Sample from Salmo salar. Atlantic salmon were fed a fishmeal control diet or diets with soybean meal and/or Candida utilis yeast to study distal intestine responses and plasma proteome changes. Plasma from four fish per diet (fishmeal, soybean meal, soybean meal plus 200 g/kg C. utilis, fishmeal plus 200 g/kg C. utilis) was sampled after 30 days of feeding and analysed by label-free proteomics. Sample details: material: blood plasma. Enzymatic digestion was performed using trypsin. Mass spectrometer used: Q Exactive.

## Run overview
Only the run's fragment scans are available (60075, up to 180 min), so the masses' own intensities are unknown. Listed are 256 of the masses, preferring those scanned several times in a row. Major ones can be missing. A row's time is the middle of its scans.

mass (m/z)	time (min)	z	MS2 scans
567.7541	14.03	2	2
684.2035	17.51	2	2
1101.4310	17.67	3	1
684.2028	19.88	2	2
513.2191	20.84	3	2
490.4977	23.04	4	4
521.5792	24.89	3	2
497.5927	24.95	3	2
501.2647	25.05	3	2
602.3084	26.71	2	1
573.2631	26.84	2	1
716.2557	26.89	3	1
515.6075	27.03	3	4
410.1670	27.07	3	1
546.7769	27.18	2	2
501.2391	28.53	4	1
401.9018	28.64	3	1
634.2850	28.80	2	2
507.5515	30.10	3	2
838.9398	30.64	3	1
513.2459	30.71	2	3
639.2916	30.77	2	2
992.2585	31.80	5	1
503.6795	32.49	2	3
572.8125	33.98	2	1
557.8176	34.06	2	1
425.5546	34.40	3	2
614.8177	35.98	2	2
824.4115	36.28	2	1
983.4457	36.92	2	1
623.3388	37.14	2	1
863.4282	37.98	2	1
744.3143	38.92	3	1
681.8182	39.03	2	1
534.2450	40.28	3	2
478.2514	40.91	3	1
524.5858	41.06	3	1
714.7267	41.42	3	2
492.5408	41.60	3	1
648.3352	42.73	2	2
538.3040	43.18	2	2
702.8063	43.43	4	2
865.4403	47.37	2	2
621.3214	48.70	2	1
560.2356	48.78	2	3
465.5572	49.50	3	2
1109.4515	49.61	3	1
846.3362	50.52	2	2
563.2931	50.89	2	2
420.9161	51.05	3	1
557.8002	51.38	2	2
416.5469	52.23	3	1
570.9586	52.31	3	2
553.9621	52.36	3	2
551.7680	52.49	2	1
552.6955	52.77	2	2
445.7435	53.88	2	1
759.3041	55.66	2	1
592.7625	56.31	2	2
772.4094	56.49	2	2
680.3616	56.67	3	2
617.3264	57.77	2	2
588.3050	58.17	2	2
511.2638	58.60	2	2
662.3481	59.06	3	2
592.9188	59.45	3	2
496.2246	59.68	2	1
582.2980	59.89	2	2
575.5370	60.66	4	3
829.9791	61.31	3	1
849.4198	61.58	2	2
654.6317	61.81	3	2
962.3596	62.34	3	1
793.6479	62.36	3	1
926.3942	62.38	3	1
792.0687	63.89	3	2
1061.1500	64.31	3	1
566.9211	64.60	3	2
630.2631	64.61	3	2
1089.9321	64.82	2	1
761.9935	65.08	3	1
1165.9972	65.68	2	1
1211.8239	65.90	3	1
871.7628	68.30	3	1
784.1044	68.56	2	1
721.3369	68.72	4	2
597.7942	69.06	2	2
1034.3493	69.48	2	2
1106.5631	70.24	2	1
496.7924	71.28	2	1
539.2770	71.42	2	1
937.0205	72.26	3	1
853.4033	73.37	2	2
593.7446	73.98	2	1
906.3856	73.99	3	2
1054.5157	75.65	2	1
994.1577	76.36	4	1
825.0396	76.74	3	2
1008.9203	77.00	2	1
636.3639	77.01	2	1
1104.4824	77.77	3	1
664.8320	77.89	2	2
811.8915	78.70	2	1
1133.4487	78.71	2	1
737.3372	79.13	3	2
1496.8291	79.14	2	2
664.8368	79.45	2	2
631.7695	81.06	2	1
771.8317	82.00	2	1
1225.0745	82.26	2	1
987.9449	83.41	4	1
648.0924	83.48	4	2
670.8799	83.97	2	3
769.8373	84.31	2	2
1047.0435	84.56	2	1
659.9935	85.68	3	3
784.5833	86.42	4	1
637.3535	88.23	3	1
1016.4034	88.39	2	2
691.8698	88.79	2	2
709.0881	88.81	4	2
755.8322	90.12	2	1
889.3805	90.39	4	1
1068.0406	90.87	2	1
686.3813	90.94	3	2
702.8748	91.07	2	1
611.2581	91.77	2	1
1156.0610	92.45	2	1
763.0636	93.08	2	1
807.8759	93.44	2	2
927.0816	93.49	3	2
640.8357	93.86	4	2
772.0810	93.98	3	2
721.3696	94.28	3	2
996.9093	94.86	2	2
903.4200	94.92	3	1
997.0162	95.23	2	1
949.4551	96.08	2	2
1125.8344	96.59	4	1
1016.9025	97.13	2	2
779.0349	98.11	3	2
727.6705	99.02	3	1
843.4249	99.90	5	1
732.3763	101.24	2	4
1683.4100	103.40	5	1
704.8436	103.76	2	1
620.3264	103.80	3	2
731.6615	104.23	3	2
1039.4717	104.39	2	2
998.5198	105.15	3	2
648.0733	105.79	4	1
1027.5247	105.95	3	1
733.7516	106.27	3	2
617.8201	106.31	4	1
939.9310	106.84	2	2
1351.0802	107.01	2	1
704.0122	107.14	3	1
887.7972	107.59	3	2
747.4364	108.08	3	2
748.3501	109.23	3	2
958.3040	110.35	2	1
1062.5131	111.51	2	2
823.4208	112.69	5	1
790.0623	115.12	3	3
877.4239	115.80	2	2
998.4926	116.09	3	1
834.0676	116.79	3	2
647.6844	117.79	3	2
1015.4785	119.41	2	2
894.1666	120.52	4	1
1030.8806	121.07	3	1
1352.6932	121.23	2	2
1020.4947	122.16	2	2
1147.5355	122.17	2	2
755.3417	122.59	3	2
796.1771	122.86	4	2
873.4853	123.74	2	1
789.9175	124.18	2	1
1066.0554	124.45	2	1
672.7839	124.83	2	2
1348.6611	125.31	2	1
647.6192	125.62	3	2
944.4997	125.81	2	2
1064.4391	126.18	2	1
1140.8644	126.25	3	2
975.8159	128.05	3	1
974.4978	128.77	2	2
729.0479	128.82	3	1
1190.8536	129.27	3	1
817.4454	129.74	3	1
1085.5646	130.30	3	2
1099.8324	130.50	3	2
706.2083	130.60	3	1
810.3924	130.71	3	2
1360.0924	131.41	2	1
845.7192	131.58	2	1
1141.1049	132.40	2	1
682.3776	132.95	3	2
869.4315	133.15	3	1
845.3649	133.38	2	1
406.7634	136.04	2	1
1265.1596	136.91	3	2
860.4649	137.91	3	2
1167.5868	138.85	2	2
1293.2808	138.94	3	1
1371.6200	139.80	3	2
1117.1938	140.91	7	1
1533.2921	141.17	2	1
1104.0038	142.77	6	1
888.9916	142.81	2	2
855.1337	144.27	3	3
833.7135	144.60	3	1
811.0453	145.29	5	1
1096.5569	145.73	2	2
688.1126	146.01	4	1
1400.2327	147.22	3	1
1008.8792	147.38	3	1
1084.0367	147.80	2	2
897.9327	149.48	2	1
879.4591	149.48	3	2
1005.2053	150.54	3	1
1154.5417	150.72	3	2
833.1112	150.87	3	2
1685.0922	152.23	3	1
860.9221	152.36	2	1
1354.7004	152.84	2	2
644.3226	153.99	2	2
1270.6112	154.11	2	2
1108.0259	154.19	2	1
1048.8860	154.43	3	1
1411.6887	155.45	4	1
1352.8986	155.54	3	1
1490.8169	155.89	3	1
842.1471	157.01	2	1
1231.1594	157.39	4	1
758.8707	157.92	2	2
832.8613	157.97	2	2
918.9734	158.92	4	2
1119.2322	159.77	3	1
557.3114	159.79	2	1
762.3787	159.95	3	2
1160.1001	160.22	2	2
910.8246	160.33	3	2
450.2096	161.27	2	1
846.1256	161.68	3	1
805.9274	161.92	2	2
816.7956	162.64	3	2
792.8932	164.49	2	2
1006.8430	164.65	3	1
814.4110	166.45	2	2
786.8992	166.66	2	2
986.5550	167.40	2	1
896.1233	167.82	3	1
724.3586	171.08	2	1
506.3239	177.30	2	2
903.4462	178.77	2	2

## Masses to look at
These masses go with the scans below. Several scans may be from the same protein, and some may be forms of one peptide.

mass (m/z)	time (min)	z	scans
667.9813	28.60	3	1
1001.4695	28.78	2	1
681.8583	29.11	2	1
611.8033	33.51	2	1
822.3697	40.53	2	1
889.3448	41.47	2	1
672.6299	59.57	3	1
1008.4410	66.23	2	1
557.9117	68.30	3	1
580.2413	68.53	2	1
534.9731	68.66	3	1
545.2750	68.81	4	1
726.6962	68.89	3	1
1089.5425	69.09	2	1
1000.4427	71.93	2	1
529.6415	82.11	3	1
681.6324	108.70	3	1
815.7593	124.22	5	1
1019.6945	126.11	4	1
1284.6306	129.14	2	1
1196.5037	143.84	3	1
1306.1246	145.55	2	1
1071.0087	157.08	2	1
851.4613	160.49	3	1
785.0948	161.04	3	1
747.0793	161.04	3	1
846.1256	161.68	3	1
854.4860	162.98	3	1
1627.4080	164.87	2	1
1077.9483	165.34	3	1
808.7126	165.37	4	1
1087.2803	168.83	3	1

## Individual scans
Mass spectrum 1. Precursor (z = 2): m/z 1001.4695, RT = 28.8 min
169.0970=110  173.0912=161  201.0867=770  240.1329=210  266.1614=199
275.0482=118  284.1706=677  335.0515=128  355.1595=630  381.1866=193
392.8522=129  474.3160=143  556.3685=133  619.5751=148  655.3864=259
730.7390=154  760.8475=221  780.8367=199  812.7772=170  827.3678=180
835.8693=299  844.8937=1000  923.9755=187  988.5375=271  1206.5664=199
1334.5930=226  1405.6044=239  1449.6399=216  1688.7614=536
Top hit: AELPAADQC(+57.02)EDFKKDHK
Reliability: secure
Interpreted peaks:
* 169.0970 = internal PA
* 173.0912 = a2
* 201.0867 = b2
* 240.1329 = internal PAA
* 266.1614 = y2-H2O
* 284.1706 = y2
* 355.1595 = internal PAAD
* 381.1866 = y3-H2O
* 655.3864 = y5
* 760.8475 = y12++
* 835.8693 = y14-H2O++
* 844.8937 = y14++
* 1206.5664 = y9
* 1334.5930 = y10
* 1449.6399 = y11
* 1688.7614 = y14

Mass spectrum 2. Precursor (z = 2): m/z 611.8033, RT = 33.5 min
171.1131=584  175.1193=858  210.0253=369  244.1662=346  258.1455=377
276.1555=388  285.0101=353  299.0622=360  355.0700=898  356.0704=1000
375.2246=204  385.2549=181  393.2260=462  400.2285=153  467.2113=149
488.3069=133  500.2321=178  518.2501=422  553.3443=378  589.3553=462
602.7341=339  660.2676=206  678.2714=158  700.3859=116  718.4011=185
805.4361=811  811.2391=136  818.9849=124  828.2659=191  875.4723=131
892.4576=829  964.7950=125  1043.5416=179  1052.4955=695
Top hit: AVC(+57.02)SSETLVEK
Reliability: secure
Interpreted peaks:
* 171.1131 = b2
* 258.1455 = y2-H2O
* 276.1555 = y2
* 375.2246 = y3
* 488.3069 = y4
* 589.3553 = y5
* 700.3859 = y6-H2O
* 718.4011 = y6
* 805.4361 = y7
* 892.4576 = y8
* 1052.4955 = y9

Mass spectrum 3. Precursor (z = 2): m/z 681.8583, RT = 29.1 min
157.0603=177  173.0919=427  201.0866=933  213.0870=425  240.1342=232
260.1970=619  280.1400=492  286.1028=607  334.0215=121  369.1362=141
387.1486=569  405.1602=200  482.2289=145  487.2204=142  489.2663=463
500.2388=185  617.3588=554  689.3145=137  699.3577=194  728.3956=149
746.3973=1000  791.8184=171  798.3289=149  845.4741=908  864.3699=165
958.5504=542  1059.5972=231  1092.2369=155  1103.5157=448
Top hit: SSETLVEKNDLK
Reliability: secure
Interpreted peaks:
* 157.0603 = b2-H2O
* 260.1970 = y2
* 286.1028 = b3-H2O
* 387.1486 = b4-H2O
* 405.1602 = b4
* 489.2663 = y4
* 500.2388 = b5-H2O
* 617.3588 = y5
* 728.3956 = y6-H2O
* 746.3973 = y6
* 845.4741 = y7
* 958.5504 = y8
* 1059.5972 = y9
* 1103.5157 = b10

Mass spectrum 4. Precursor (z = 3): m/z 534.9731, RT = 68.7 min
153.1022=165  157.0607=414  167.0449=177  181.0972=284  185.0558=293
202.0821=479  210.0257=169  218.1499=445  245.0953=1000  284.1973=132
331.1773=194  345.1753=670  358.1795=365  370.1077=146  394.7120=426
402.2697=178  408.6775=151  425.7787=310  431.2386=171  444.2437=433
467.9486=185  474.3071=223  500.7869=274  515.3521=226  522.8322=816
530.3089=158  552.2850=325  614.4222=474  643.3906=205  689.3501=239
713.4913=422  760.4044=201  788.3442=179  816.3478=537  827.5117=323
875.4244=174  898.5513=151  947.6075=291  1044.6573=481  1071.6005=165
Top hit: SNPM(+15.99)LPPHVVLAIAK
Reliability: secure
Interpreted peaks:
* 185.0558 = b2-NH3
* 202.0821 = b2
* 218.1499 = y2
* 284.1973 = internal VLA
* 358.1795 = internal PM(+15.99)L
* 402.2697 = y4
* 425.7787 = y8++
* 431.2386 = internal PPHV
* 467.9486 = y13+++
* 474.3071 = y9++
* 515.3521 = y5
* 522.8322 = y10++
* 530.3089 = internal PPHVV
* 552.2850 = internal PM(+15.99)LPP
* 614.4222 = y6
* 643.3906 = internal PPHVVL
* 713.4913 = y7
* 947.6075 = y9
* 1044.6573 = y10

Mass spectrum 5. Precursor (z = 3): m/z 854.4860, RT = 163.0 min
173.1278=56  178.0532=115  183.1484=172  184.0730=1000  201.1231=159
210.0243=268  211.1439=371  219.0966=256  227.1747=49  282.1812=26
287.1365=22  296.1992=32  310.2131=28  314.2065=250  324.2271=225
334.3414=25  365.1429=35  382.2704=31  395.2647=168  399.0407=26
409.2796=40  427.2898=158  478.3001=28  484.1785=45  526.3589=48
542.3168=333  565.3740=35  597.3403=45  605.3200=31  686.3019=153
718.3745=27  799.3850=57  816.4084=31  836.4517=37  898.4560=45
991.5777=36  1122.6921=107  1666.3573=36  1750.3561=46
Top hit: SLILVGLAQNLPDSTLGDLVPLIAE
Reliability: probable
Interpreted peaks:
* 173.1278 = a2
* 201.1231 = b2
* 219.0966 = y2
* 296.1992 = b3-H2O
* 310.2131 = internal LVP
* 314.2065 = b3
* 324.2271 = internal PLI
* 395.2647 = internal PLIA
* 409.2796 = b4-H2O
* 427.2898 = b4
* 526.3589 = b5
* 542.3168 = y5
* 565.3740 = b6-H2O
* 1122.6921 = b11

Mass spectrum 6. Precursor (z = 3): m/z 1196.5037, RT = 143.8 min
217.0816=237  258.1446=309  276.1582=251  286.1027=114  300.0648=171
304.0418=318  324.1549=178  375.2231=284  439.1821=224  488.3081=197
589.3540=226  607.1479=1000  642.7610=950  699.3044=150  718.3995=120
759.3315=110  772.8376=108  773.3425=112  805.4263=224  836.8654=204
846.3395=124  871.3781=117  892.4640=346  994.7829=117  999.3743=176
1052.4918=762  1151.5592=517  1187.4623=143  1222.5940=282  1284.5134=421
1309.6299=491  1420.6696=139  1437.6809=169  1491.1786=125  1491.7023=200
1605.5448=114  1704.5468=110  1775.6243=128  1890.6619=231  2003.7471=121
Relative to scan 2, the neutral mass is about 2364.90 Da heavier. Recurring here: scan 2's y2, y3, y4, y5, y6, y7, y8 and y9.
Top hit: C(+39.99)C(+57.02)SDTPPEDC(+57.02)ERDVADLFQSAVC(+57.02)SSETLVEK
Reliability: probable
Interpreted peaks:
* 217.0816 = internal DT
* 258.1446 = y2-H2O
* 276.1582 = y2
* 304.0418 = b2
* 324.1549 = internal PPE
* 375.2231 = y3
* 439.1821 = internal PPED
* 488.3081 = y4
* 589.3540 = y5
* 607.1479 = b5
* 718.3995 = y6
* 805.4263 = y7
* 892.4640 = y8
* 1052.4918 = y9
* 1151.5592 = y10
* 1222.5940 = y11
* 1309.6299 = y12
* 1420.6696 = y13-NH3
* 1437.6809 = y13
* 1491.1786 = y26++
* 1605.5448 = b13
* 1775.6243 = b15
* 1890.6619 = b16
* 2003.7471 = b17

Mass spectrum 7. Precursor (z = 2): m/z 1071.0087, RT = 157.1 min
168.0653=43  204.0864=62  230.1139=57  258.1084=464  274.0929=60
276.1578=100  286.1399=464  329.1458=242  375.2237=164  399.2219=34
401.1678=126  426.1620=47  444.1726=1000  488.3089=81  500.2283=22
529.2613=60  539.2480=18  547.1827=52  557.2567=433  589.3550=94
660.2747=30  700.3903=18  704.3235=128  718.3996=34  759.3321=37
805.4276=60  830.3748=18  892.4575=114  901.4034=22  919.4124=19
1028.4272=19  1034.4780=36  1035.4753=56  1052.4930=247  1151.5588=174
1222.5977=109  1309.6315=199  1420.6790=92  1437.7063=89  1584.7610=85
Relative to scan 2, the neutral mass is about 918.41 Da heavier. Shared peaks include that scan's y2, y3, y4, y5, y6, y7, y8 and y9.
Top hit: (+43.01)-DVADLFQSAVC(+57.02)SSETLVEK
Reliability: probable
Interpreted peaks:
* 230.1139 = a2
* 258.1084 = b2
* 276.1578 = y2
* 286.1399 = internal VAD
* 329.1458 = b3
* 375.2237 = y3
* 399.2219 = internal VADL
* 426.1620 = b4-H2O
* 444.1726 = b4
* 488.3089 = y4
* 529.2613 = a5
* 539.2480 = b5-H2O
* 557.2567 = b5
* 589.3550 = y5
* 700.3903 = y6-H2O
* 704.3235 = b6
* 718.3996 = y6
* 805.4276 = y7
* 892.4575 = y8
* 901.4034 = b8-H2O
* 919.4124 = b8
* 1034.4780 = y9-H2O
* 1035.4753 = y9-NH3
* 1052.4930 = y9
* 1151.5588 = y10
* 1222.5977 = y11
* 1309.6315 = y12
* 1420.6790 = y13-NH3
* 1437.7063 = y13
* 1584.7610 = y14

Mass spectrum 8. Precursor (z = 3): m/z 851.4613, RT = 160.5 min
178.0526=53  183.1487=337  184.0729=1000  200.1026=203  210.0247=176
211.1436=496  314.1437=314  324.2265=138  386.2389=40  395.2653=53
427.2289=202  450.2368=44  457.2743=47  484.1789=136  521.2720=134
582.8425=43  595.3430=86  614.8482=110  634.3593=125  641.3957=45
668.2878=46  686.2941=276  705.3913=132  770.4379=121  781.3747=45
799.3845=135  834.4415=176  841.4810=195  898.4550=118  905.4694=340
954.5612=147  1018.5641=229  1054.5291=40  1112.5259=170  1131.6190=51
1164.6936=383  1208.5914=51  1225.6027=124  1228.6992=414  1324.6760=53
Top hit: AQNLPDSTLGDLVPLIAEALAM(+15.99)GVK
Reliability: secure
Interpreted peaks:
* 183.1487 = internal LP-CO
* 200.1026 = b2
* 211.1436 = internal LP
* 314.1437 = b3
* 324.2265 = internal PLI
* 386.2389 = y4-CH4SO
* 395.2653 = internal PLIA
* 427.2289 = b4
* 450.2368 = y4
* 457.2743 = y5-CH4SO
* 521.2720 = y5
* 595.3430 = internal PLIAEA
* 614.8482 = y12++
* 634.3593 = y6
* 641.3957 = y7-CH4SO
* 705.3913 = y7
* 770.4379 = y8-CH4SO
* 834.4415 = y8
* 841.4810 = y9-CH4SO
* 905.4694 = y9
* 954.5612 = y10-CH4SO
* 1018.5641 = y10
* 1112.5259 = b11
* 1164.6936 = y12-CH4SO
* 1208.5914 = b12-NH3
* 1225.6027 = b12
* 1228.6992 = y12
* 1324.6760 = b13

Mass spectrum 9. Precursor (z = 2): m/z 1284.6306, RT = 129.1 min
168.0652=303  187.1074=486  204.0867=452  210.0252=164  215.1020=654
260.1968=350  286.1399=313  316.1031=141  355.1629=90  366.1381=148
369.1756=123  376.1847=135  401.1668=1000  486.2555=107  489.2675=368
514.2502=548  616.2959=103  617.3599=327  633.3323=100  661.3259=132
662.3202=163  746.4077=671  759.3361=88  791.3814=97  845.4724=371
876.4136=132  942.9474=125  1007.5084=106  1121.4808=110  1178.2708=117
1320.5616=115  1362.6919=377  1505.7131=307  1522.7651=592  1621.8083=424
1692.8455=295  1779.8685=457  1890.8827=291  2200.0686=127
Relative to scan 3, the neutral mass is about 1205.54 Da heavier. The peaks in common include scan 3's y2, y4, y5, y6 and y7.
Top hit: DVADLFQSAVC(+57.02)SSETLVEKNDLK
Reliability: secure
Interpreted peaks:
* 187.1074 = a2
* 215.1020 = b2
* 260.1968 = y2
* 286.1399 = b3
* 376.1847 = internal DLF
* 401.1668 = b4
* 486.2555 = a5
* 489.2675 = y4
* 514.2502 = b5
* 617.3599 = y5
* 661.3259 = b6
* 746.4077 = y6
* 845.4724 = y7
* 876.4136 = b8
* 1362.6919 = y12
* 1505.7131 = y13-NH3
* 1621.8083 = y14
* 1692.8455 = y15
* 1779.8685 = y16

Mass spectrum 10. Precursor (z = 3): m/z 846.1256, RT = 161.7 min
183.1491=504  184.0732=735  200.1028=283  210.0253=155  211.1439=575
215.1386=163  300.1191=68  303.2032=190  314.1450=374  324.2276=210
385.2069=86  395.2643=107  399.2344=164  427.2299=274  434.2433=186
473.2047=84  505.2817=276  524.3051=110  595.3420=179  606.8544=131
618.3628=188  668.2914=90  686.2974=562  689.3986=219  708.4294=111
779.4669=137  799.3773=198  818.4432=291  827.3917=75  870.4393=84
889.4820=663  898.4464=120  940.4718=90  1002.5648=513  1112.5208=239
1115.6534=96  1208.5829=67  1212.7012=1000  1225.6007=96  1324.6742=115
Compared with scan 8, the neutral mass is about 16.01 Da lighter. Shared peaks include scan 8's b2, b3, b4, b11, b12 and b13. Shifted by that mass: that scan's y6 to 618.3628, y7 to 689.3986, y8 to 818.4432, y9 to 889.4820, y10 to 1002.5648.
Top hit: AQNLPDSTLGDLVPLIAEALAMGVK
Reliability: secure
Interpreted peaks:
* 183.1491 = internal LP-CO
* 200.1028 = b2
* 211.1439 = internal LP
* 215.1386 = internal TL
* 300.1191 = internal PDS
* 303.2032 = y3
* 314.1450 = b3
* 324.2276 = internal PLI
* 385.2069 = internal GDLV
* 395.2643 = internal PLIA
* 399.2344 = a4
* 427.2299 = b4
* 434.2433 = y4
* 505.2817 = y5
* 524.3051 = internal PLIAE
* 595.3420 = internal PLIAEA
* 606.8544 = y12++
* 618.3628 = y6
* 689.3986 = y7
* 818.4432 = y8
* 827.3917 = b8
* 889.4820 = y9
* 940.4718 = b9
* 1002.5648 = y10
* 1112.5208 = b11
* 1115.6534 = y11
* 1208.5829 = b12-NH3
* 1212.7012 = y12
* 1225.6007 = b12
* 1324.6742 = b13

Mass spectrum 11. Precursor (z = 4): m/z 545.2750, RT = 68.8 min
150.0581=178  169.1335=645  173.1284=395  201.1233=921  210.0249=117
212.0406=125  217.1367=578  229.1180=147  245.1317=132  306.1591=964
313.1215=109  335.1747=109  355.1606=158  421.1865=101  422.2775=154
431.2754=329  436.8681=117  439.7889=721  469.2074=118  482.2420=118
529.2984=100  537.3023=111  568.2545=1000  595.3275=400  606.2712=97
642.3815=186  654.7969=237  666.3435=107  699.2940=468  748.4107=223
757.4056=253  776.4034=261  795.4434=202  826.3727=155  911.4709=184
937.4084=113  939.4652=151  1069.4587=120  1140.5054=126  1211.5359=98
Top hit: DLSLKAELPAADQC(+57.02)EDFKK
Reliability: secure
Interpreted peaks:
* 201.1233 = a2
* 229.1180 = b2
* 355.1606 = internal PAAD
* 422.2775 = y3
* 436.8681 = y11+++
* 469.2074 = y7-NH3++
* 537.3023 = y4
* 606.2712 = y10++
* 654.7969 = y11++
* 666.3435 = y5
* 757.4056 = b7
* 826.3727 = y6
* 937.4084 = y7-NH3
* 1069.4587 = y8
* 1140.5054 = y9
* 1211.5359 = y10

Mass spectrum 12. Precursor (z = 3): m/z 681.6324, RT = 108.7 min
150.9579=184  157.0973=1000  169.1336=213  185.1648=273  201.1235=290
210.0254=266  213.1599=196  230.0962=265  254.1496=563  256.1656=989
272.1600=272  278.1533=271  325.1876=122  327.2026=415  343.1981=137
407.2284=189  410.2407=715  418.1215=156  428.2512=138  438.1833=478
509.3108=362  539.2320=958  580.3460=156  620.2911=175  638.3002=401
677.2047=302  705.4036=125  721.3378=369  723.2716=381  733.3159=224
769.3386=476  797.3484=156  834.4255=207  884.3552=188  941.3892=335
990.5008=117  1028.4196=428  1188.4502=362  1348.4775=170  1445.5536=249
Top hit: (+43.01)-IVATVAPC(+57.02)C(+57.02)SGDMVTC(+57.02)MK
Reliability: probable
Interpreted peaks:
* 157.0973 = b1
* 201.1235 = internal TV
* 254.1496 = internal VAT-H2O
* 256.1656 = b2
* 272.1600 = internal VAT
* 278.1533 = y2
* 327.2026 = b3
* 343.1981 = internal ATVA
* 410.2407 = b4-H2O
* 418.1215 = internal PC(+57.02)C(+57.02)
* 428.2512 = b4
* 438.1833 = y3
* 509.3108 = b5-H2O
* 539.2320 = y4
* 580.3460 = b6-H2O
* 620.2911 = y5-H2O
* 638.3002 = y5
* 677.2047 = internal PC(+57.02)C(+57.02)SGD
* 723.2716 = y12++
* 769.3386 = y6
* 941.3892 = y8
* 1028.4196 = y9
* 1188.4502 = y10
* 1348.4775 = y11

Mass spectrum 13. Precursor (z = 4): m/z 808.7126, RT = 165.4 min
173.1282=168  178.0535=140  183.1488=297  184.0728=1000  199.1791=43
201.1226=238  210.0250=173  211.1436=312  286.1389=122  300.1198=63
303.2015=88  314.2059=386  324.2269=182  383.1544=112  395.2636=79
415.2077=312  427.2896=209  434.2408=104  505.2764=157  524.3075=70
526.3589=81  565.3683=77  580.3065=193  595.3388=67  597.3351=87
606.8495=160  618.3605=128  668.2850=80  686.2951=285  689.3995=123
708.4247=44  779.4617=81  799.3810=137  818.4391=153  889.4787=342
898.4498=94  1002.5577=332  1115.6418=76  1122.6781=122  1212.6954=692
Against scan 5, this peptide measures about 670.39 Da heavier. The peaks in common include scan 5's b2, b3, b4, b5 and b11. Moved by the same mass: scan 5's y2 to 889.4787 (y9 here), y5 to 1212.6954 (y12 here).
Top hit: SLILVGLAQNLPDSTLGDLVPLIAEALAMGVK
Reliability: probable
Interpreted peaks:
* 173.1282 = a2
* 183.1488 = internal LP-CO
* 201.1226 = b2
* 211.1436 = internal LP
* 286.1389 = internal LGD
* 300.1198 = internal PDS
* 303.2015 = y3
* 314.2059 = b3
* 324.2269 = internal PLI
* 395.2636 = internal PLIA
* 427.2896 = b4
* 434.2408 = y4
* 505.2764 = y5
* 524.3075 = internal PLIAE
* 526.3589 = b5
* 565.3683 = b6-H2O
* 595.3388 = internal PLIAEA
* 606.8495 = y12++
* 618.3605 = y6
* 689.3995 = y7
* 818.4391 = y8
* 889.4787 = y9
* 1002.5577 = y10
* 1115.6418 = y11
* 1122.6781 = b11
* 1212.6954 = y12

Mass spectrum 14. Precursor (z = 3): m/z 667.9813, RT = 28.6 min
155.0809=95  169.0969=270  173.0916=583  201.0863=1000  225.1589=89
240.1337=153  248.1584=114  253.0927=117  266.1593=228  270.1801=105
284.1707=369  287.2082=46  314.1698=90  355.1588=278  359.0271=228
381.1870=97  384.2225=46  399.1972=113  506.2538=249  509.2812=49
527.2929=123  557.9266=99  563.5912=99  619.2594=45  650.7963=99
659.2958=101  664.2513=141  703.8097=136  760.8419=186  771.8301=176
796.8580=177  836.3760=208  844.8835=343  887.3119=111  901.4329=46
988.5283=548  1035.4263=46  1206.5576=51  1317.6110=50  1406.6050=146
Same neutral mass as scan 1, at another charge and at about the same time. The peaks in common include that scan's b2, y2, y9, y12++ and y14++.
Top hit: AELPAADQC(+57.02)EDFKKDHK
Reliability: probable
Interpreted peaks:
* 169.0969 = internal PA
* 173.0916 = a2
* 201.0863 = b2
* 240.1337 = internal PAA
* 253.0927 = internal DH
* 266.1593 = y2-H2O
* 284.1707 = y2
* 314.1698 = b3
* 355.1588 = internal PAAD
* 381.1870 = y3-H2O
* 399.1972 = y3
* 509.2812 = y4-H2O
* 527.2929 = y4
* 563.5912 = y14+++
* 659.2958 = y10-NH3++
* 760.8419 = y12++
* 836.3760 = y14-NH3++
* 844.8835 = y14++
* 901.4329 = y15++
* 1206.5576 = y9

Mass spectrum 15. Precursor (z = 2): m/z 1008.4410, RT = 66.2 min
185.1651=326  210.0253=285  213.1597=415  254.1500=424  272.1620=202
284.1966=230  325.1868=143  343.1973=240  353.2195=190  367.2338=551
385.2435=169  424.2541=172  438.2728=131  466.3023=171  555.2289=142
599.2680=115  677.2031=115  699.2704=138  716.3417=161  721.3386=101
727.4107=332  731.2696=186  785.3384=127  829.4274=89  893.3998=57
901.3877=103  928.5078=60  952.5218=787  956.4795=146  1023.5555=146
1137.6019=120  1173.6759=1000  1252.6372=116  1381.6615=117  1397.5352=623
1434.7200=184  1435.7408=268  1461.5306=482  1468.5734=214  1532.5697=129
Top hit: IVATVAPC(+57.02)C(+57.02)SGDMVTC(+57.02)M(+15.99)K
Reliability: probable
Interpreted peaks:
* 185.1651 = a2
* 213.1597 = b2
* 254.1500 = internal VAT-H2O
* 272.1620 = internal VAT
* 284.1966 = b3
* 343.1973 = internal ATVA
* 367.2338 = b4-H2O
* 385.2435 = b4
* 466.3023 = b5-H2O
* 555.2289 = y4
* 677.2031 = internal PC(+57.02)C(+57.02)SGD
* 699.2704 = y12-CH4SO++
* 721.3386 = y6-CH4SO
* 731.2696 = y12++
* 785.3384 = y6
* 1397.5352 = y12-CH4SO
* 1461.5306 = y12
* 1468.5734 = y13-CH4SO
* 1532.5697 = y13

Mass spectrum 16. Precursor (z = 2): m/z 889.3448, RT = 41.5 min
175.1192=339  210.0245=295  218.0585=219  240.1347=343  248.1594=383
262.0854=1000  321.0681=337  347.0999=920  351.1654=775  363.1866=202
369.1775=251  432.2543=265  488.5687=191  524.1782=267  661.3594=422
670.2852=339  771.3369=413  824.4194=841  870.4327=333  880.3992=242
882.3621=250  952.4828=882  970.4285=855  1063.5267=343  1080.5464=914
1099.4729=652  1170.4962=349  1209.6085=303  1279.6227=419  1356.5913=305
Top hit: TC(+57.02)C(+57.02)GEAEAQTC(+57.02)FDTK
Reliability: secure
Interpreted peaks:
* 248.1594 = y2
* 262.0854 = b2
* 347.0999 = internal C(+57.02)GE
* 363.1866 = y3
* 524.1782 = internal TC(+57.02)FD
* 670.2852 = y5
* 771.3369 = y6
* 882.3621 = y7-NH3
* 970.4285 = y8
* 1099.4729 = y9
* 1170.4962 = y10

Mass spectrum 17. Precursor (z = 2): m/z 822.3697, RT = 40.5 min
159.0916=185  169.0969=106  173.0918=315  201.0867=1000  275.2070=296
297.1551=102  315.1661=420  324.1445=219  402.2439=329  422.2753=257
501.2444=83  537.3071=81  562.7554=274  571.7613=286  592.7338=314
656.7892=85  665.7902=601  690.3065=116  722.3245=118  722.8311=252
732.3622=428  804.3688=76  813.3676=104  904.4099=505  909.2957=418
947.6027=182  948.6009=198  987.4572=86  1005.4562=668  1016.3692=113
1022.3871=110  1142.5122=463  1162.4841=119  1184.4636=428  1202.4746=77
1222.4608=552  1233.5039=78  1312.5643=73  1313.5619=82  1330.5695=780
Against scan 14, the neutral mass is about 358.20 Da lighter. Recurring here: that scan's b2. Shifted by that mass, divided by the ion's charge: scan 14's y14++ to 665.7902 (y11++ here), y15++ to 722.3245 (y12++ here).
Top hit: AELPAADQC(+57.02)EDFKK + a sodium ion in place of a proton (+21.982 Da) (site open)
Reliability: probable
Interpreted peaks:
* 169.0969 = internal PA
* 173.0918 = a2
* 201.0867 = b2
* 275.2070 = y2
* 422.2753 = y3
* 537.3071 = y4
* 656.7892 = y11-H2O++
* 665.7902 = y11++
* 690.3065 = b7
* 722.3245 = y12++
* 813.3676 = parent-H2O++
* 1162.4841 = y9
* 1222.4608 = b11
* 1233.5039 = y10
* 1312.5643 = y11-H2O
* 1313.5619 = y11-NH3
* 1330.5695 = y11

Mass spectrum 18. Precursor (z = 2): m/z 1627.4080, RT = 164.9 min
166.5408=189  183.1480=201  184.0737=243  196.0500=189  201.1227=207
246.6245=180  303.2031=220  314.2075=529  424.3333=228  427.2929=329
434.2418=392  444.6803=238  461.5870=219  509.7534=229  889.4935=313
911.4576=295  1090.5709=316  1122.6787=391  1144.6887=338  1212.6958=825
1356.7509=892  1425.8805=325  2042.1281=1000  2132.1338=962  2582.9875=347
Top hit: SLILVGLAQNLPDSTLGDLVPLIAEALAMGVK, carrying a sodium ion in place of a proton (+21.982 Da) at an undetermined site
Reliability: uncertain
Interpreted peaks:
* 201.1227 = b2
* 303.2031 = y3
* 314.2075 = b3
* 427.2929 = b4
* 434.2418 = y4
* 889.4935 = y9
* 1122.6787 = b11
* 1212.6958 = y12
* 1356.7509 = b13
* 2042.1281 = b20
* 2132.1338 = y21

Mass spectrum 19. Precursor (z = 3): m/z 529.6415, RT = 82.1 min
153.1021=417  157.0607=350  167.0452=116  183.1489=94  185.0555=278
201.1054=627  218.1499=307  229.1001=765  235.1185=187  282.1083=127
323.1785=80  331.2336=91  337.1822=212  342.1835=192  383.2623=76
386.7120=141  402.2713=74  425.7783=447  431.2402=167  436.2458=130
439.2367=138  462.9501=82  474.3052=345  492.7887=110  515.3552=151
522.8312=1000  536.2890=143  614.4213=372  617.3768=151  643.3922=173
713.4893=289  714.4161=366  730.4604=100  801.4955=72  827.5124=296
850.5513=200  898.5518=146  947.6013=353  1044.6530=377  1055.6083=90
Against scan 4, this peptide measures about 15.99 Da lighter. The peaks in common include that scan's y5, y6, y7, y8++, y9, y9++, y10 and y10++.
Top hit: SNPMLPPHVVLAIAK
Reliability: secure
Interpreted peaks:
* 185.0555 = b2-NH3
* 201.1054 = internal PM-CO
* 218.1499 = y2
* 229.1001 = internal PM
* 235.1185 = internal PH
* 282.1083 = b3-NH3
* 331.2336 = y3
* 342.1835 = internal PML
* 383.2623 = internal VVLA
* 402.2713 = y4
* 425.7783 = y8++
* 431.2402 = internal PPHV
* 439.2367 = internal PMLP
* 474.3052 = y9++
* 515.3552 = y5
* 522.8312 = y10++
* 536.2890 = internal PMLPP
* 614.4213 = y6
* 617.3768 = internal PHVVLA
* 643.3922 = internal PPHVVL
* 713.4893 = y7
* 850.5513 = y8
* 947.6013 = y9
* 1044.6530 = y10

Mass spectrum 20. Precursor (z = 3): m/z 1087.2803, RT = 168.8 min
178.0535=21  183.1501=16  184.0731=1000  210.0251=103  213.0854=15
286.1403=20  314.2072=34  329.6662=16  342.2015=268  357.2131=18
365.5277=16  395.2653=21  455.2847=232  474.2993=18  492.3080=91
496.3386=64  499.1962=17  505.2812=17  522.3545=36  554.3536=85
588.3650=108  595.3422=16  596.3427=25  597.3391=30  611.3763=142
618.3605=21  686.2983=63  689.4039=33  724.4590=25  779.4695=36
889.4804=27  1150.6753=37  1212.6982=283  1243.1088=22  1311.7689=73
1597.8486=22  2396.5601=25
Top hit: (+27.99)-SLILVGLAQNLPDSTLGDLVPLIAEALAMGVK
Reliability: uncertain
Interpreted peaks:
* 213.0854 = internal PD
* 286.1403 = internal LGD
* 314.2072 = a3
* 342.2015 = b3
* 395.2653 = internal PLIA
* 455.2847 = b4
* 505.2812 = y5
* 554.3536 = b5
* 595.3422 = internal PLIAEA
* 611.3763 = b6
* 618.3605 = y6
* 689.4039 = y7
* 724.4590 = b7
* 889.4804 = y9
* 1150.6753 = b11
* 1212.6982 = y12
* 1311.7689 = y13

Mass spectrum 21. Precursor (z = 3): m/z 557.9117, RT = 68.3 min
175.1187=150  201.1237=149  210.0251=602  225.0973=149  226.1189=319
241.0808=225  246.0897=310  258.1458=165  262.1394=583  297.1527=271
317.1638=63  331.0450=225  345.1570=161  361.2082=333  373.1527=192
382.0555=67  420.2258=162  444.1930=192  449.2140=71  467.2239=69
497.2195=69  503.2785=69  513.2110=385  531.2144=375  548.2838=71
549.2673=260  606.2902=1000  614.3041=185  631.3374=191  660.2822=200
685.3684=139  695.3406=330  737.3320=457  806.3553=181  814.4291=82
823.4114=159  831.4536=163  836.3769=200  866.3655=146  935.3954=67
Top hit: M(+15.99)PQASFQEMGGMVDK
Reliability: secure
Interpreted peaks:
* 226.1189 = internal PQ
* 246.0897 = internal MGG
* 262.1394 = y2
* 297.1527 = internal PQA
* 345.1570 = a3
* 361.2082 = y3
* 373.1527 = b3
* 444.1930 = b4
* 467.2239 = b5-CH4SO
* 513.2110 = b5-H2O
* 531.2144 = b5
* 549.2673 = y5
* 606.2902 = y6
* 660.2822 = b6-H2O
* 737.3320 = y7
* 806.3553 = b7
* 866.3655 = y8
* 935.3954 = b8

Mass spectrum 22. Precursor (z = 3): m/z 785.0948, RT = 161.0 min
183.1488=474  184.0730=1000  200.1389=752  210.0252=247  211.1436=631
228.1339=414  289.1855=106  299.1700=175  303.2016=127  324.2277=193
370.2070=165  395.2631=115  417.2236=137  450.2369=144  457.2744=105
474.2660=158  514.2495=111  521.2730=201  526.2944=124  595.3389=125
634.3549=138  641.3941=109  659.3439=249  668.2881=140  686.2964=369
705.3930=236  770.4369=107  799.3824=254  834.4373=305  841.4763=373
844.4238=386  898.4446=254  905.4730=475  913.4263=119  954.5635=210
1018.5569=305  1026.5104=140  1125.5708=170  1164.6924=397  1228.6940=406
Relative to scan 8, this peptide measures about 199.10 Da lighter. Shared peaks include scan 8's y4, y5, y6, y7, y8, y9, y10 and y12. Moved by the same mass: that scan's b4 to 228.1339 (b2 here), b11 to 913.4263 (b9 here), b12 to 1026.5104 (b10 here), b13 to 1125.5708 (b11 here).
Top hit: NLPDSTLGDLVPLIAEALAM(+15.99)GVK
Reliability: secure
Interpreted peaks:
* 200.1389 = a2
* 228.1339 = b2
* 303.2016 = y3
* 324.2277 = internal PLI
* 395.2631 = internal PLIA
* 450.2369 = y4
* 457.2744 = y5-CH4SO
* 514.2495 = internal PDSTL
* 521.2730 = y5
* 595.3389 = internal PLIAEA
* 634.3549 = y6
* 641.3941 = y7-CH4SO
* 705.3930 = y7
* 770.4369 = y8-CH4SO
* 834.4373 = y8
* 841.4763 = y9-CH4SO
* 905.4730 = y9
* 913.4263 = b9
* 954.5635 = y10-CH4SO
* 1018.5569 = y10
* 1026.5104 = b10
* 1125.5708 = b11
* 1164.6924 = y12-CH4SO
* 1228.6940 = y12

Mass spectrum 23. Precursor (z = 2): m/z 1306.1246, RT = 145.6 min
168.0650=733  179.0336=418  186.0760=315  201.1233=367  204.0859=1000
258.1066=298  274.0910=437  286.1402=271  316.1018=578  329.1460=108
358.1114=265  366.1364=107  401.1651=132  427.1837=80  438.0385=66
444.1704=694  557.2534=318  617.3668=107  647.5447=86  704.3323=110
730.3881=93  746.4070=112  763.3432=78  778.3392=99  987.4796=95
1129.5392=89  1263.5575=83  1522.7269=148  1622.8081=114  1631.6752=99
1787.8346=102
Top hit: (+43.01)-DVADLFQSAVC(+57.02)SSETLVEKNDLK
Reliability: outside chance
Interpreted peaks:
* 258.1066 = b2
* 286.1402 = internal VAD
* 329.1460 = b3
* 444.1704 = b4
* 557.2534 = b5
* 617.3668 = y5
* 704.3323 = b6
* 746.4070 = y6
* 1522.7269 = y13

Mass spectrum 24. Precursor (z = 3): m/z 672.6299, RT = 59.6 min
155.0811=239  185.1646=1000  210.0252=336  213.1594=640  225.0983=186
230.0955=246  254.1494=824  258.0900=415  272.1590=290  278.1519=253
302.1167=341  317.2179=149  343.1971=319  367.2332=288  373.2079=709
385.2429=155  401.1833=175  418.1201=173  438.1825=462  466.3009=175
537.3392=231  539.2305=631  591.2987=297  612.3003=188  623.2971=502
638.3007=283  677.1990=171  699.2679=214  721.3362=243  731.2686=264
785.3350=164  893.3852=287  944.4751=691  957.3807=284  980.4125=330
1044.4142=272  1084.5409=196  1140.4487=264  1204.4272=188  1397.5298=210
The same neutral mass as scan 15, at another charge, but 7 min earlier. A modification may sit on another residue here, which would move the fragments between the two sites. Recurring here: that scan's b2, b4, y6 and y12++.
Top hit: IVATVAPC(+57.02)C(+57.02)SGDM(+15.99)VTC(+57.02)MK
Reliability: secure
Interpreted peaks:
* 185.1646 = a2
* 213.1594 = b2
* 272.1590 = internal VAT
* 278.1519 = y2
* 343.1971 = internal ATVA
* 367.2332 = b4-H2O
* 385.2429 = b4
* 418.1201 = internal PC(+57.02)C(+57.02)
* 438.1825 = y3
* 466.3009 = b5-H2O
* 537.3392 = b6-H2O
* 539.2305 = y4
* 638.3007 = y5
* 677.1990 = internal PC(+57.02)C(+57.02)SGD
* 699.2679 = y12-CH4SO++
* 721.3362 = y6-CH4SO
* 731.2686 = y12++
* 785.3350 = y6
* 893.3852 = y8-CH4SO
* 957.3807 = y8
* 980.4125 = y9-CH4SO
* 1044.4142 = y9
* 1140.4487 = y10-CH4SO
* 1397.5298 = y12-CH4SO
Likely interfering peptide: VPGM(+15.99)PEMTLPEK/2 at m/z 672.83, with b3 254.1494, y3 373.2079, b4 401.1833, y8 944.4751

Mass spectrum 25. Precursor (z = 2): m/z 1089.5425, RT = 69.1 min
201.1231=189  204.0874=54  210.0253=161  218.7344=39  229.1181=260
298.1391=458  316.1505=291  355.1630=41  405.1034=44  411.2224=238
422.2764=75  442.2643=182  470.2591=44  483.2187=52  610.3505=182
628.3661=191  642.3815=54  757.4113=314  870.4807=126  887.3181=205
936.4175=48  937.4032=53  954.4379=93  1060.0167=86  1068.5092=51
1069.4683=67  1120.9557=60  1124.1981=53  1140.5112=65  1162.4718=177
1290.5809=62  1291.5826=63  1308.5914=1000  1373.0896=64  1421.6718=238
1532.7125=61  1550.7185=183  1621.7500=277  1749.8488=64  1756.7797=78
The same neutral mass as scan 11, at another charge and at about the same time. The peaks in common include that scan's b2, b7, y3 and y8.
Top hit: DLSLKAELPAADQC(+57.02)EDFKK
Reliability: secure
Interpreted peaks:
* 201.1231 = a2
* 229.1181 = b2
* 298.1391 = b3-H2O
* 316.1505 = b3
* 355.1630 = internal PAAD
* 411.2224 = b4-H2O
* 422.2764 = y3
* 442.2643 = internal LKAE
* 483.2187 = internal PAADQ
* 610.3505 = b6-H2O
* 628.3661 = b6
* 757.4113 = b7
* 936.4175 = y7-H2O
* 937.4032 = y7-NH3
* 954.4379 = y7
* 1069.4683 = y8
* 1290.5809 = y11-H2O
* 1291.5826 = y11-H2O M+1
* 1308.5914 = y11
* 1421.6718 = y12
* 1532.7125 = y13-H2O
* 1550.7185 = y13
* 1621.7500 = y14
* 1749.8488 = y15

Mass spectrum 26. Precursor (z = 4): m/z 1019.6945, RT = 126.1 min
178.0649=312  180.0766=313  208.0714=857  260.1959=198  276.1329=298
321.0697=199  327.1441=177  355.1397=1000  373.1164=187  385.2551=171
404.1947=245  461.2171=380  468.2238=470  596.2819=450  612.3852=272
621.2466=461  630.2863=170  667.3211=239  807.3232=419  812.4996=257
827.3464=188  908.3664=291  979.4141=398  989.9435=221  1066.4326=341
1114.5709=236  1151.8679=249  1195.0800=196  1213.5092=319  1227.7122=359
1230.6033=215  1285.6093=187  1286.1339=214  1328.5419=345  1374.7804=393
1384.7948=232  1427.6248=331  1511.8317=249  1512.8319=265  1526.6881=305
Top hit: C(+57.02)C(+57.02)SDTPPEDC(+57.02)ERDVADLFQSAVC(+57.02)SSETLVEKN(+0.98)DLK
Reliability: outside chance
Other possibilities: C(+57.02)C(+57.02)SDTPPEDC(+57.02)ERDVADLFQSAVC(+57.02)SSETLVEKNDLK with an M+1 precursor, outside chance
Deamidation and a 13C precursor both add about 1 Da.
Interpreted peaks (first sequence):
* 260.1959 = y2
* 321.0697 = b2

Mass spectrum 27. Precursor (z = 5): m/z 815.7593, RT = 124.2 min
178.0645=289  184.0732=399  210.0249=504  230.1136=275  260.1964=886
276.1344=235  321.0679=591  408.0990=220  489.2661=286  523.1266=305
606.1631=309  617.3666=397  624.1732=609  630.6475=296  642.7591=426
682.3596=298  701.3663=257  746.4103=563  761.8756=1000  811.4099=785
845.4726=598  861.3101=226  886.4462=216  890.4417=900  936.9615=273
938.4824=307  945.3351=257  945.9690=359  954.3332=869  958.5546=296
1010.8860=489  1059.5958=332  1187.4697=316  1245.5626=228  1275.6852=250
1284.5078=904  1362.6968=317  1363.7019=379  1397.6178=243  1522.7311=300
Relative to scan 9, this peptide measures about 1506.51 Da heavier. Recurring here: that scan's y2, y4, y5, y6, y7 and y12.
Top hit: C(+57.02)C(+57.02)SDTPPEDC(+57.02)ERDVADLFQSAVC(+57.02)SSETLVEKNDLK
Reliability: secure
Interpreted peaks:
* 260.1964 = y2
* 276.1344 = internal FQ
* 321.0679 = b2
* 408.0990 = b3
* 489.2661 = y4
* 523.1266 = b4
* 606.1631 = b5-H2O
* 617.3666 = y5
* 624.1732 = b5
* 746.4103 = y6
* 761.8756 = y13++
* 811.4099 = y14++
* 845.4726 = y7
* 861.3101 = b14++
* 890.4417 = y16++
* 945.3351 = b16-H2O++
* 945.9690 = y17-NH3++
* 954.3332 = b16++
* 958.5546 = y8
* 1010.8860 = b17++
* 1059.5958 = y9
* 1275.6852 = y11
* 1362.6968 = y12
* 1363.7019 = y12 M+1
* 1522.7311 = y13

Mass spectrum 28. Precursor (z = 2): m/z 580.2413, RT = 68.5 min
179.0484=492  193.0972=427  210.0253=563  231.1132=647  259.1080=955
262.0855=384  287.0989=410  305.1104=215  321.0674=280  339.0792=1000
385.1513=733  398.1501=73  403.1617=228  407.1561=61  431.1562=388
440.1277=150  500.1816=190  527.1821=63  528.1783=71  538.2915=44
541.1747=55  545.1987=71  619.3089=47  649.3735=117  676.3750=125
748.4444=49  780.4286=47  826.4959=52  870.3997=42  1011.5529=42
Top hit: GYGEVLTTC(+57.02)C(+57.02)
Reliability: secure
Interpreted peaks:
* 179.0484 = y1
* 193.0972 = a2
* 321.0674 = y2-H2O
* 339.0792 = y2
* 407.1561 = b4
* 440.1277 = y3
* 541.1747 = y4
* 619.3089 = b6

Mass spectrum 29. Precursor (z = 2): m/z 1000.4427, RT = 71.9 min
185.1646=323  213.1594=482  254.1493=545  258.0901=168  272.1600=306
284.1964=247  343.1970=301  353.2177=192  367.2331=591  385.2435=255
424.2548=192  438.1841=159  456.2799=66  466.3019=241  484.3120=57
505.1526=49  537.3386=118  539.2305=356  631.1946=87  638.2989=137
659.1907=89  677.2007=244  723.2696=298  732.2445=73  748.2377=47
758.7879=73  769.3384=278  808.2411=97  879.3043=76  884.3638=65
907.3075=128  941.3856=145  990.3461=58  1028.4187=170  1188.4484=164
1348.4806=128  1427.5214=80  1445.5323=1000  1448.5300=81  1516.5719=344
Relative to scan 15, the neutral mass is about 16.00 Da lighter. The peaks in common include scan 15's b2, b3 and b4. Shifted by that mass, divided by the ion's charge: scan 15's y4 to 539.2305, y6 to 769.3384, y12 to 1445.5323, y12++ to 723.2696, y13 to 1516.5719.
Top hit: IVATVAPC(+57.02)C(+57.02)SGDMVTC(+57.02)MK
Reliability: secure
Interpreted peaks:
* 185.1646 = a2
* 213.1594 = b2
* 254.1493 = internal VAT-H2O
* 258.0901 = internal PC(+57.02)
* 272.1600 = internal VAT
* 284.1964 = b3
* 343.1970 = internal ATVA
* 367.2331 = b4-H2O
* 385.2435 = b4
* 438.1841 = y3
* 466.3019 = b5-H2O
* 484.3120 = b5
* 505.1526 = internal PC(+57.02)C(+57.02)S
* 537.3386 = b6-H2O
* 539.2305 = y4
* 638.2989 = y5
* 677.2007 = internal PC(+57.02)C(+57.02)SGD
* 723.2696 = y12++
* 758.7879 = y13++
* 769.3384 = y6
* 884.3638 = y7
* 941.3856 = y8
* 1028.4187 = y9
* 1188.4484 = y10
* 1348.4806 = y11
* 1427.5214 = y12-H2O
* 1445.5323 = y12
* 1516.5719 = y13

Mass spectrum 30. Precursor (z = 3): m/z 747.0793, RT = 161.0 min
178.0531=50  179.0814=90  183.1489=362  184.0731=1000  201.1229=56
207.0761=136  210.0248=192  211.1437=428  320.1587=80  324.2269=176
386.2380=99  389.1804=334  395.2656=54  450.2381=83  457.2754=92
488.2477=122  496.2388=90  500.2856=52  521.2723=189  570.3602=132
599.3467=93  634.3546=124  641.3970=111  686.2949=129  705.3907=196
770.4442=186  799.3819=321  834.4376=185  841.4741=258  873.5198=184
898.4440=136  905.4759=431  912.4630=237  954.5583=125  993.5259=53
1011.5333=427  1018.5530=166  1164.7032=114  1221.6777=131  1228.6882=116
Compared with scan 22, this peptide measures about 114.05 Da lighter. Shared peaks include scan 22's y4, y5, y6, y7, y8, y9, y10 and y12. Shifted by that mass: scan 22's b9 to 799.3819 (b8 here), b10 to 912.4630 (b9 here), b11 to 1011.5333 (b10 here).
Top hit: LPDSTLGDLVPLIAEALAM(+15.99)GVK
Reliability: secure
Interpreted peaks:
* 183.1489 = a2
* 211.1437 = b2
* 324.2269 = internal PLI
* 386.2380 = y4-CH4SO
* 395.2656 = internal PLIA
* 450.2381 = y4
* 457.2754 = y5-CH4SO
* 496.2388 = b5-H2O
* 521.2723 = y5
* 570.3602 = y6-CH4SO
* 634.3546 = y6
* 641.3970 = y7-CH4SO
* 705.3907 = y7
* 770.4442 = y8-CH4SO
* 799.3819 = b8
* 834.4376 = y8
* 841.4741 = y9-CH4SO
* 905.4759 = y9
* 912.4630 = b9
* 954.5583 = y10-CH4SO
* 993.5259 = b10-H2O
* 1011.5333 = b10
* 1018.5530 = y10
* 1164.7032 = y12-CH4SO
* 1221.6777 = b12
* 1228.6882 = y12

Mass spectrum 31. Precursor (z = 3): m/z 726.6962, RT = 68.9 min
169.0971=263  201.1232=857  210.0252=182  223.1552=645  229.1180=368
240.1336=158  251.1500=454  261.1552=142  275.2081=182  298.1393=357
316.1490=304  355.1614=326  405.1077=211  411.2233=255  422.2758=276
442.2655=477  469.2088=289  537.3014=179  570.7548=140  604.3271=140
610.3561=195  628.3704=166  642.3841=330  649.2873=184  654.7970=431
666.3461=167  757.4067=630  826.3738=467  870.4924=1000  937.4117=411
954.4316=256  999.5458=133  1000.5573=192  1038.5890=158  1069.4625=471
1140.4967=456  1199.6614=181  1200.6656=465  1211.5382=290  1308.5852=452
Same neutral mass as scan 25, at another charge and at about the same time. The peaks in common include that scan's b2, b3, b6, b7, y3, y7, y8 and y11.
Top hit: DLSLKAELPAADQC(+57.02)EDFKK
Reliability: secure
Interpreted peaks:
* 169.0971 = internal PA
* 201.1232 = a2
* 229.1180 = b2
* 240.1336 = internal PAA
* 275.2081 = y2
* 298.1393 = b3-H2O
* 316.1490 = b3
* 355.1614 = internal PAAD
* 405.1077 = internal C(+57.02)ED
* 411.2233 = b4-H2O
* 422.2758 = y3
* 442.2655 = internal LKAE
* 469.2088 = y7-NH3++
* 537.3014 = y4
* 570.7548 = y9++
* 610.3561 = b6-H2O
* 628.3704 = b6
* 654.7970 = y11++
* 666.3461 = y5
* 757.4067 = b7
* 826.3738 = y6
* 870.4924 = b8
* 937.4117 = y7-NH3
* 954.4316 = y7
* 1038.5890 = b10
* 1069.4625 = y8
* 1140.4967 = y9
* 1211.5382 = y10
* 1308.5852 = y11

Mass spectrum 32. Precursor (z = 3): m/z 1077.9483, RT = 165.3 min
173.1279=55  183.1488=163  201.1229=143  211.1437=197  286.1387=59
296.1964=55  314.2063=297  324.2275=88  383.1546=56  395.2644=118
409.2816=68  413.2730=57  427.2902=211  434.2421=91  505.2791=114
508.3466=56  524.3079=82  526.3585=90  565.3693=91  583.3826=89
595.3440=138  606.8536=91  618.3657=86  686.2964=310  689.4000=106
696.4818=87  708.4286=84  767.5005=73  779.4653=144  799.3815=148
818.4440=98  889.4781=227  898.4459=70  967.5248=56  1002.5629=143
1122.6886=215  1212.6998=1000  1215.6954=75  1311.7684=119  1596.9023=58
The same neutral mass as scan 13, in a different charge state and at about the same time. The peaks in common include that scan's y5, y6, y7, y8, y9, y10, y12 and y12++.
Top hit: SLILVGLAQNLPDSTLGDLVPLIAEALAMGVK
Reliability: secure
Interpreted peaks:
* 173.1279 = a2
* 183.1488 = internal LP-CO
* 201.1229 = b2
* 211.1437 = internal LP
* 286.1387 = internal LGD
* 296.1964 = b3-H2O
* 314.2063 = b3
* 324.2275 = internal PLI
* 395.2644 = internal PLIA
* 409.2816 = b4-H2O
* 427.2902 = b4
* 434.2421 = y4
* 505.2791 = y5
* 508.3466 = b5-H2O
* 524.3079 = internal PLIAE
* 526.3585 = b5
* 565.3693 = b6-H2O
* 583.3826 = b6
* 595.3440 = internal PLIAEA
* 606.8536 = y12++
* 618.3657 = y6
* 689.4000 = y7
* 767.5005 = b8
* 818.4440 = y8
* 889.4781 = y9
* 1002.5629 = y10
* 1122.6886 = b11
* 1212.6998 = y12
* 1311.7684 = y13
* 1596.9023 = y16

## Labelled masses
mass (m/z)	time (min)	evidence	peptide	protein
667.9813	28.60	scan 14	AELPAADQC(+57.02)EDFKKDHK	alb1 (or a close relative)
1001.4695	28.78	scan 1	AELPAADQC(+57.02)EDFKKDHK	alb1 (or a close relative)
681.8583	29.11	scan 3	SSETLVEKNDLK	alb1 (or a close relative)
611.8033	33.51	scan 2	AVC(+57.02)SSETLVEK	alb1 (or a close relative)
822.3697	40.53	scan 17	AELPAADQC(+57.02)EDFKK, carrying a sodium ion in place of a proton (+21.982 Da) at an undetermined site	alb1 (or a close relative)
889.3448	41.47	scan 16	TC(+57.02)C(+57.02)GEAEAQTC(+57.02)FDTK	alb1 (or a close relative)
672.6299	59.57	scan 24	IVATVAPC(+57.02)C(+57.02)SGDM(+15.99)VTC(+57.02)MK	alb1 (or a close relative)
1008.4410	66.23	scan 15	IVATVAPC(+57.02)C(+57.02)SGDMVTC(+57.02)M(+15.99)K	alb1 (or a close relative)
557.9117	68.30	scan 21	M(+15.99)PQASFQEMGGMVDK	alb1
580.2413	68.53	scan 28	GYGEVLTTC(+57.02)C(+57.02)	alb1 (or a close relative)
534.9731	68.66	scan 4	SNPM(+15.99)LPPHVVLAIAK	alb1 (or a close relative)
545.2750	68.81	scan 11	DLSLKAELPAADQC(+57.02)EDFKK	alb1 (or a close relative)
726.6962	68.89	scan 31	DLSLKAELPAADQC(+57.02)EDFKK	alb1 (or a close relative)
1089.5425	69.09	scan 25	DLSLKAELPAADQC(+57.02)EDFKK	alb1 (or a close relative)
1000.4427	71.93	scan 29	IVATVAPC(+57.02)C(+57.02)SGDMVTC(+57.02)MK	alb1 (or a close relative)
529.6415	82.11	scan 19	SNPMLPPHVVLAIAK	alb1 (or a close relative)
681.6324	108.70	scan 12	(+43.01)-IVATVAPC(+57.02)C(+57.02)SGDMVTC(+57.02)MK	alb1 (or a close relative)
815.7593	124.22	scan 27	C(+57.02)C(+57.02)SDTPPEDC(+57.02)ERDVADLFQSAVC(+57.02)SSETLVEKNDLK	alb1 (or a close relative)
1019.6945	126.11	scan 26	C(+57.02)C(+57.02)SDTPPEDC(+57.02)ERDVADLFQSAVC(+57.02)SSETLVEKN(+0.98)DLK (only a guess)	alb1 (or a close relative), if the peptide is right
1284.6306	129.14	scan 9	DVADLFQSAVC(+57.02)SSETLVEKNDLK	alb1 (or a close relative)
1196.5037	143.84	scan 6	C(+39.99)C(+57.02)SDTPPEDC(+57.02)ERDVADLFQSAVC(+57.02)SSETLVEK	alb1 (or a close relative)
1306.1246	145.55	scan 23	(+43.01)-DVADLFQSAVC(+57.02)SSETLVEKNDLK (only a guess)	alb1 (or a close relative), if the peptide is right
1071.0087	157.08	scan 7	(+43.01)-DVADLFQSAVC(+57.02)SSETLVEK	alb1 (or a close relative)
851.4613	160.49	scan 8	AQNLPDSTLGDLVPLIAEALAM(+15.99)GVK	alb1 (or a close relative)
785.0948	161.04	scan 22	NLPDSTLGDLVPLIAEALAM(+15.99)GVK	alb1 (or a close relative)
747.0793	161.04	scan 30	LPDSTLGDLVPLIAEALAM(+15.99)GVK	alb1 (or a close relative)
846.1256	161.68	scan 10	AQNLPDSTLGDLVPLIAEALAMGVK	alb1 (or a close relative)
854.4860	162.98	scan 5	SLILVGLAQNLPDSTLGDLVPLIAE	alb1 (or a close relative)
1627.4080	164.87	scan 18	SLILVGLAQNLPDSTLGDLVPLIAEALAMGVK and a sodium ion in place of a proton (+21.982 Da), position not fixed by the fragments (only a guess)	alb1 (or a close relative), if the peptide is right
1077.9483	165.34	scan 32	SLILVGLAQNLPDSTLGDLVPLIAEALAMGVK	alb1 (or a close relative)
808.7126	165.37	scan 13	SLILVGLAQNLPDSTLGDLVPLIAEALAMGVK	alb1 (or a close relative)
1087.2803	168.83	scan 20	(+27.99)-SLILVGLAQNLPDSTLGDLVPLIAEALAMGVK (only a guess)	alb1 (or a close relative), if the peptide is right

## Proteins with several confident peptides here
- Scans 1, 2, 3, 4, 5, 6, 7, 8, 9, 10, 11, 12, 13, 14, 15, 16, 17, 19, 21, 22, 24, 25, 27, 28, 29, 30, 31 and 32: 19 peptides of Albumin 1 (alb1, P21848). These scans cover residues 39-105, 129-150, 163-199 and 241-273 of its 608 residues. 18 of the peptides could also come from a close relative. Scans 18, 20, 23 and 26 may belong here too.